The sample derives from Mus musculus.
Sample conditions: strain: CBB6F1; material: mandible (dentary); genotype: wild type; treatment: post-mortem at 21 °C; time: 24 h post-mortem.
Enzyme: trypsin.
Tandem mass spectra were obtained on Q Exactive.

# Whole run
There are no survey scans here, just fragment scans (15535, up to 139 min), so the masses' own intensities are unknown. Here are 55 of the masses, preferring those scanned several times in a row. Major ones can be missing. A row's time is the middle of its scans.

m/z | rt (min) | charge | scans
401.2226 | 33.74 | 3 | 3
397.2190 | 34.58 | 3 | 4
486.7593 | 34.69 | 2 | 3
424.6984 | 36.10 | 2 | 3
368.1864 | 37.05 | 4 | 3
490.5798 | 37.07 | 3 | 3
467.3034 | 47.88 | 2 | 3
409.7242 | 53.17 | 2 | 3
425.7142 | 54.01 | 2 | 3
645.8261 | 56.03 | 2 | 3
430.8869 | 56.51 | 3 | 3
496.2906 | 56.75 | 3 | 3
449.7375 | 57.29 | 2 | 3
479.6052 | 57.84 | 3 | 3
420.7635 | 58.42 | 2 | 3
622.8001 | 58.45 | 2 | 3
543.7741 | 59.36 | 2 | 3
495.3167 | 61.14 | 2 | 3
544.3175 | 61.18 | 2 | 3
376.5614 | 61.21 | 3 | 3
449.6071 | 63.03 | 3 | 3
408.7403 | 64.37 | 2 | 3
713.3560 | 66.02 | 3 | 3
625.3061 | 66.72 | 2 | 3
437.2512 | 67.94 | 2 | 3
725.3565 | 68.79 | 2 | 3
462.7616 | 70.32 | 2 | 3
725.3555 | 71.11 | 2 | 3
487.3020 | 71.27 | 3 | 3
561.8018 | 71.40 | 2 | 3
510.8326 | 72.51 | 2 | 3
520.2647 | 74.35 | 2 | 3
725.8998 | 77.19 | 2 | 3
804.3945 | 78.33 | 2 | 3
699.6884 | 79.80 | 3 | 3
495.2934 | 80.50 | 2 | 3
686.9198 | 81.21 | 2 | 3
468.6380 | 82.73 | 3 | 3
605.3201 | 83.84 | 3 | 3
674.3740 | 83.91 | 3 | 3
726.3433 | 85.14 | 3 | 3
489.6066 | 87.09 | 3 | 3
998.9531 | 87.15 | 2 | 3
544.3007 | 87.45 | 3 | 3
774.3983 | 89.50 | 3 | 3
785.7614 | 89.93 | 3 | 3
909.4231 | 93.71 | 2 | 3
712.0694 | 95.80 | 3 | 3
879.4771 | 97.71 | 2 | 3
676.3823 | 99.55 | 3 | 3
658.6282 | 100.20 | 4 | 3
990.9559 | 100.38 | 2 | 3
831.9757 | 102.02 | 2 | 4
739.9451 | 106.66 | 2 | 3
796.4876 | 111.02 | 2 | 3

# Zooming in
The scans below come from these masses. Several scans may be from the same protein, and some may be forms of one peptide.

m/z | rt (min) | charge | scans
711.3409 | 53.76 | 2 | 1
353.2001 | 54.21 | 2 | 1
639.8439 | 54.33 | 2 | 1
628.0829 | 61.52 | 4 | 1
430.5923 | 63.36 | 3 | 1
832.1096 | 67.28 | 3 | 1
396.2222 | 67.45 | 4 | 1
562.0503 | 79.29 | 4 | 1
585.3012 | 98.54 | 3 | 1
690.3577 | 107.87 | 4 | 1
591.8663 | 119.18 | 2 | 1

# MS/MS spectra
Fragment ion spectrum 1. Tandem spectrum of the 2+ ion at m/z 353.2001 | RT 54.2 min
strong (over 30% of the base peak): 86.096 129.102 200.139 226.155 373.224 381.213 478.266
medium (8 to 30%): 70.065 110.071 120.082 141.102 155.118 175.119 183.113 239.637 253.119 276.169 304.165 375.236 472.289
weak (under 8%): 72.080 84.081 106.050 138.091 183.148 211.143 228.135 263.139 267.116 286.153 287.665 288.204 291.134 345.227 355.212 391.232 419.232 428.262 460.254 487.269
Match: unassigned

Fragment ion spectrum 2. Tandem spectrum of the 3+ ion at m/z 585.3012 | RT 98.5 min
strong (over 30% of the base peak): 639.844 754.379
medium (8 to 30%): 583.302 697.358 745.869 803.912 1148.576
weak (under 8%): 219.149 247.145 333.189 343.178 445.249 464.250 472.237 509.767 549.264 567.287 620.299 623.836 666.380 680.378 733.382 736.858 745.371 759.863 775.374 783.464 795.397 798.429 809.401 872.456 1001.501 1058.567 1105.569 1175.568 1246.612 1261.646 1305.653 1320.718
Match: FVNDIFERIASEASR
How sure: 99%
Next best: none found
Source protein: Histone H2B type 1-F/J/L (H2bc7, P10853) (or a close relative)
Peak identities: y3 (333.189) | y5 (549.264) | y6 (620.299) | y7 (733.382) | y8^2 (445.249) | y9^2 (509.767) | y10^2 (583.302) | y11^2 (639.844) | y12^2 (697.358) | y13^2 (754.379) | y14^2 (803.912) | b2 (247.145) | y8-NH3 (872.456) | y9-NH3 (1001.501) | y10-NH3 (1148.576) | y11-NH3 (1261.646) | y13-H2O^2 (745.371) | y13-NH3^2 (745.869) | y14-NH3^2 (795.397) | b3-H2O (343.178) | a2 (219.149)

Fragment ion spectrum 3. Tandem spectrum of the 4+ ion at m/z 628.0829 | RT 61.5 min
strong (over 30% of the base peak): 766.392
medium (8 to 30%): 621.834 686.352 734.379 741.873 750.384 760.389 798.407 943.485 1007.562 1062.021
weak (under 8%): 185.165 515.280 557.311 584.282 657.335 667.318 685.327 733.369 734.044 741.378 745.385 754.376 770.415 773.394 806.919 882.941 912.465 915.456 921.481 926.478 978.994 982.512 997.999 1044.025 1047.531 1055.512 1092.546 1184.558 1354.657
Match: LVPSRDQTLQEELARQQVNER
How sure: 99%
Next best: none found
Source protein: Alpha-actinin-3 (Actn3, O88990)
Peak identities: y6 (773.394) | y9^2 (557.311) | y10^2 (621.834) | y11^2 (686.352) | y12^2 (750.384) | y13^2 (806.919) | y15^2 (921.481) | y16^2 (978.994) | y18^3 (734.044) | y19^3 (766.392) | y7-NH3 (912.465) | y8-H2O (982.512) | y12-H2O^2 (741.378) | y12-NH3^2 (741.873) | y13-NH3^2 (798.407) | a2 (185.165) | internal PSRDQ (584.282) | internal PSRDQT (685.327)

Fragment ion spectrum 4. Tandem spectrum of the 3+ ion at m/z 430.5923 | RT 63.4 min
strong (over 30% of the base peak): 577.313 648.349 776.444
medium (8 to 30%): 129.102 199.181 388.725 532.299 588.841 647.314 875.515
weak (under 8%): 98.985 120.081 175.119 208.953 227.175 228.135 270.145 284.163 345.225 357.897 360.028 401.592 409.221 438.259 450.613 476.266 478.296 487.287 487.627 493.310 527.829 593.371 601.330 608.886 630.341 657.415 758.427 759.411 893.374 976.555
Match: ILSTVKATMLGR
How sure: 99%
Next best: none found
Source protein: Vinculin (Vcl, Q64727)
Peak identities: y1 (175.119) | y3 (345.225) | y4 (476.266) | y5 (577.313) | y6 (648.349) | y7 (776.444) | y7^2 (388.725) | y8 (875.515) | y8^2 (438.259) | y9 (976.555) | y10^2 (532.299) | y11^2 (588.841) | b2 (227.175) | y6-H2O (630.341) | y7-H2O (758.427) | y7-NH3 (759.411) | a2 (199.181)

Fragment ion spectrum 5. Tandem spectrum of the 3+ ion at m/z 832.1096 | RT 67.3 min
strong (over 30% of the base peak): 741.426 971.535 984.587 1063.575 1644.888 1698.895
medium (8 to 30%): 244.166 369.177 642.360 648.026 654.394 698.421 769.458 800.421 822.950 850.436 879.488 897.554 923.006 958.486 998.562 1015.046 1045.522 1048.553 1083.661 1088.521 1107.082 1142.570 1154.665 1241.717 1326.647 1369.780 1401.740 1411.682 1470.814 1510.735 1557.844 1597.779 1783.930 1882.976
Match: PSPSPSPSLSSTQSAVSKAGAGAVVPK
How sure: 99%
Next best: none found
Source protein: NADH dehydrogenase [ubiquinone] iron-sulfur protein 7, mitochondrial (Ndufs7, Q9DC70)
Peak identities: y2 (244.166) | y8 (698.421) | y9 (769.458) | y10 (897.554) | y11 (984.587) | y12 (1083.661) | y14 (1241.717) | y15 (1369.780) | y16 (1470.814) | y17 (1557.844) | y18 (1644.888) | y18^2 (822.950) | y19^2 (879.488) | y20^2 (923.006) | y21^2 (971.535) | y22^2 (1015.046) | y23^2 (1063.575) | y24^2 (1107.082) | b4 (369.177) | b9 (850.436) | b15 (1411.682) | b16 (1510.735) | b17 (1597.779)

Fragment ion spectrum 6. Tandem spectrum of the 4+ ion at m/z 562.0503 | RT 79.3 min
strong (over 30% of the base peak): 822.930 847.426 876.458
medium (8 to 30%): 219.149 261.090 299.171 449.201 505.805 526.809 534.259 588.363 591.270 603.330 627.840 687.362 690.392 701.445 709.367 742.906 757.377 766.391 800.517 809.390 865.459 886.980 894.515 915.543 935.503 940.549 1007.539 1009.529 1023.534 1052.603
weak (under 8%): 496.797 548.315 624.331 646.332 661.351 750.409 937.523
Match: VFEPKLNYSDHDVIKWVR
How sure: 99%
Next best: none found
Source protein: AP-2 complex subunit mu (Ap2m1, P84091)
Peak identities: y4 (588.363) | y5 (701.445) | y6 (800.517) | y7 (915.543) | y8 (1052.603) | y8^2 (526.809) | y10^2 (627.840) | y11^2 (709.367) | y12^2 (766.391) | y13^2 (822.930) | y14^2 (886.980) | y15^2 (935.503) | y12-H2O^2 (757.377) | a2 (219.149)

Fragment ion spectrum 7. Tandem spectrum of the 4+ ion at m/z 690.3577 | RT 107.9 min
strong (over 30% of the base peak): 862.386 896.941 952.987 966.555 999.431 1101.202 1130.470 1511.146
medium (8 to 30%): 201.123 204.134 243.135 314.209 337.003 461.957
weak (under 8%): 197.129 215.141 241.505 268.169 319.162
Match: SILEPVAQQISHLVIMHEEGEVDGK
How sure: 90%
Next best: none found
Source protein: Vinculin (Vcl, Q64727)
Peak identities: y2 (204.134) | y3 (319.162) | y8 (862.386) | y9 (999.431) | y10 (1130.470) | y16^2 (896.941) | b2 (201.123) | b3 (314.209) | internal PV (197.129) | internal LE-CO (215.141) | internal LE (243.135)

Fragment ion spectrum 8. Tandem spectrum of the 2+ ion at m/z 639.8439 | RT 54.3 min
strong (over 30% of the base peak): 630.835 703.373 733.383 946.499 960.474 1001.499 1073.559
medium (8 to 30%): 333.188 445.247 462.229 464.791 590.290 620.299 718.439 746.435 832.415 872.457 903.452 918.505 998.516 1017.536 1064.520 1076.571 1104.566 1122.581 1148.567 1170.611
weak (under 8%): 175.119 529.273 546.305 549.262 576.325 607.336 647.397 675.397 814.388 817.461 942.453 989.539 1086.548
Against scan 2, the neutral mass is about 475.21 Da lighter. The peaks in common include scan 2's y3, y5, y6, y7 and y8^2.
Match: IFERIASEASR
How sure: 99%
Next best: none found
Source protein: Histone H2B type 1-F/J/L (H2bc7, P10853) (or a close relative)
Peak identities: y1 (175.119) | y3 (333.188) | y4 (462.229) | y5 (549.262) | y6 (620.299) | y7 (733.383) | y8^2 (445.247) | b4 (546.305) | b7 (817.461) | b8 (946.499) | b9 (1017.536) | b10 (1104.566) | y8-NH3 (872.457) | y9-NH3 (1001.499) | y10-NH3 (1148.567) | b4-NH3 (529.273) | b10-H2O (1086.548) | a8 (918.505) | a9 (989.539) | a10 (1076.571) | p-H2O^2 (630.835)

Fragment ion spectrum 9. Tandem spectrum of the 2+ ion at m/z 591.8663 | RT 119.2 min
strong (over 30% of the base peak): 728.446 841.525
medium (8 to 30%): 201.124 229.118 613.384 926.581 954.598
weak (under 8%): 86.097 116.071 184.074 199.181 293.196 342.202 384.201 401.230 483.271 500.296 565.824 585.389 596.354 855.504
Match: DIILPFRVIP
How sure: 99%
Next best: none found
Source protein: AP-2 complex subunit mu (Ap2m1, P84091)
Peak identities: y1 (116.071) | y6 (728.446) | y7 (841.525) | y8 (954.598) | b2 (229.118) | b3 (342.202) | b7 (855.504) | a2 (201.124) | internal PFR (401.230) | internal PFRV (500.296) | internal PFRVI (613.384) | imm(L/I) (86.097)

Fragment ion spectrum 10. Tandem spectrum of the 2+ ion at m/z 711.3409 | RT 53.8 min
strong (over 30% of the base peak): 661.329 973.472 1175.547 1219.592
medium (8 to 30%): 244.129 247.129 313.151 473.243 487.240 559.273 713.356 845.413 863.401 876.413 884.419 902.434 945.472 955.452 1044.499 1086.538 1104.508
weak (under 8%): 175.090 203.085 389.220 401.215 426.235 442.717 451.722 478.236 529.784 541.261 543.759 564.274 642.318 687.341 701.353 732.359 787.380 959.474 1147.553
Match: MAPYKGSGAPSGALD
How sure: 85%
Next best: none found
Source protein: Alpha-actinin-3 (Actn3, O88990)
Peak identities: y2 (247.129) | y6 (559.273) | y8 (687.341) | y11 (959.474) | y13 (1219.592) | b2 (203.085) | b9 (863.401) | b12 (1104.508) | b13 (1175.547) | y6-H2O (541.261) | b9-H2O (845.413) | b12-H2O^2 (543.759) | a2 (175.090) | a13 (1147.553) | internal SGAP (313.151) | internal PYK (389.220) | internal PSGAL (426.235)

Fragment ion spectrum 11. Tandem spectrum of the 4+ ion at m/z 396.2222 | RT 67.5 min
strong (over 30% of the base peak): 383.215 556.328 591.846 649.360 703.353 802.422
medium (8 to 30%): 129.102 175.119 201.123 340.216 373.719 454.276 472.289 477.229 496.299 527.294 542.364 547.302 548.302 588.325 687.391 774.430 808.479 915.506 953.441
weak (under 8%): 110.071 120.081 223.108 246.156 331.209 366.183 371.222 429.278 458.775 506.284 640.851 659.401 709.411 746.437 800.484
Match: NAVDAFRVNVIHAR
How sure: 99%
Next best: none found
Source protein: AP-2 complex subunit mu (Ap2m1, P84091)
Peak identities: y1 (175.119) | y2 (246.156) | y3 (383.215) | y4 (496.299) | y6 (709.411) | y7 (808.479) | y9^2 (556.328) | y9^3 (371.222) | y10^2 (591.846) | y11^2 (649.360) | y11-NH3^2 (640.851) | imm(H) (110.071) | imm(F) (120.081)

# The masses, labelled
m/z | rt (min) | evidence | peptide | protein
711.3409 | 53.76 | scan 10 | MAPYKGSGAPSGALD | Actn3
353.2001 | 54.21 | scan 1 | not assigned | -
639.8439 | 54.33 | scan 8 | IFERIASEASR | H2bc7 (or a close relative)
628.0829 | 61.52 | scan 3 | LVPSRDQTLQEELARQQVNER | Actn3
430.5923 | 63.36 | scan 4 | ILSTVKATMLGR | Vcl
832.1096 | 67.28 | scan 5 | PSPSPSPSLSSTQSAVSKAGAGAVVPK | Ndufs7
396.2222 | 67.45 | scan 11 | NAVDAFRVNVIHAR | Ap2m1
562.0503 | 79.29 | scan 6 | VFEPKLNYSDHDVIKWVR | Ap2m1
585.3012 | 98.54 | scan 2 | FVNDIFERIASEASR | H2bc7 (or a close relative)
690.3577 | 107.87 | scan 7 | SILEPVAQQISHLVIMHEEGEVDGK | Vcl
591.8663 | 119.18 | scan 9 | DIILPFRVIP | Ap2m1

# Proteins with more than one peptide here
- Scans 2 and 8: 2 peptides of Histone H2B type 1-F/J/L (H2bc7, P10853). These scans cover residues 66-80 of its 126 residues. Each could also come from a close relative.
- Scans 3 and 10: 2 peptides of Alpha-actinin-3 (Actn3, O88990). These scans cover residues 623-643 and 872-886 of its 900 residues.
- Scans 4 and 7: 2 peptides of Vinculin (Vcl, Q64727). These scans cover residues 11-35 and 997-1008 of its 1066 residues.
- Scans 6, 9 and 11: 3 peptides of AP-2 complex subunit mu (Ap2m1, P84091). These scans cover residues 27-40, 282-291 and 406-423 of its 435 residues.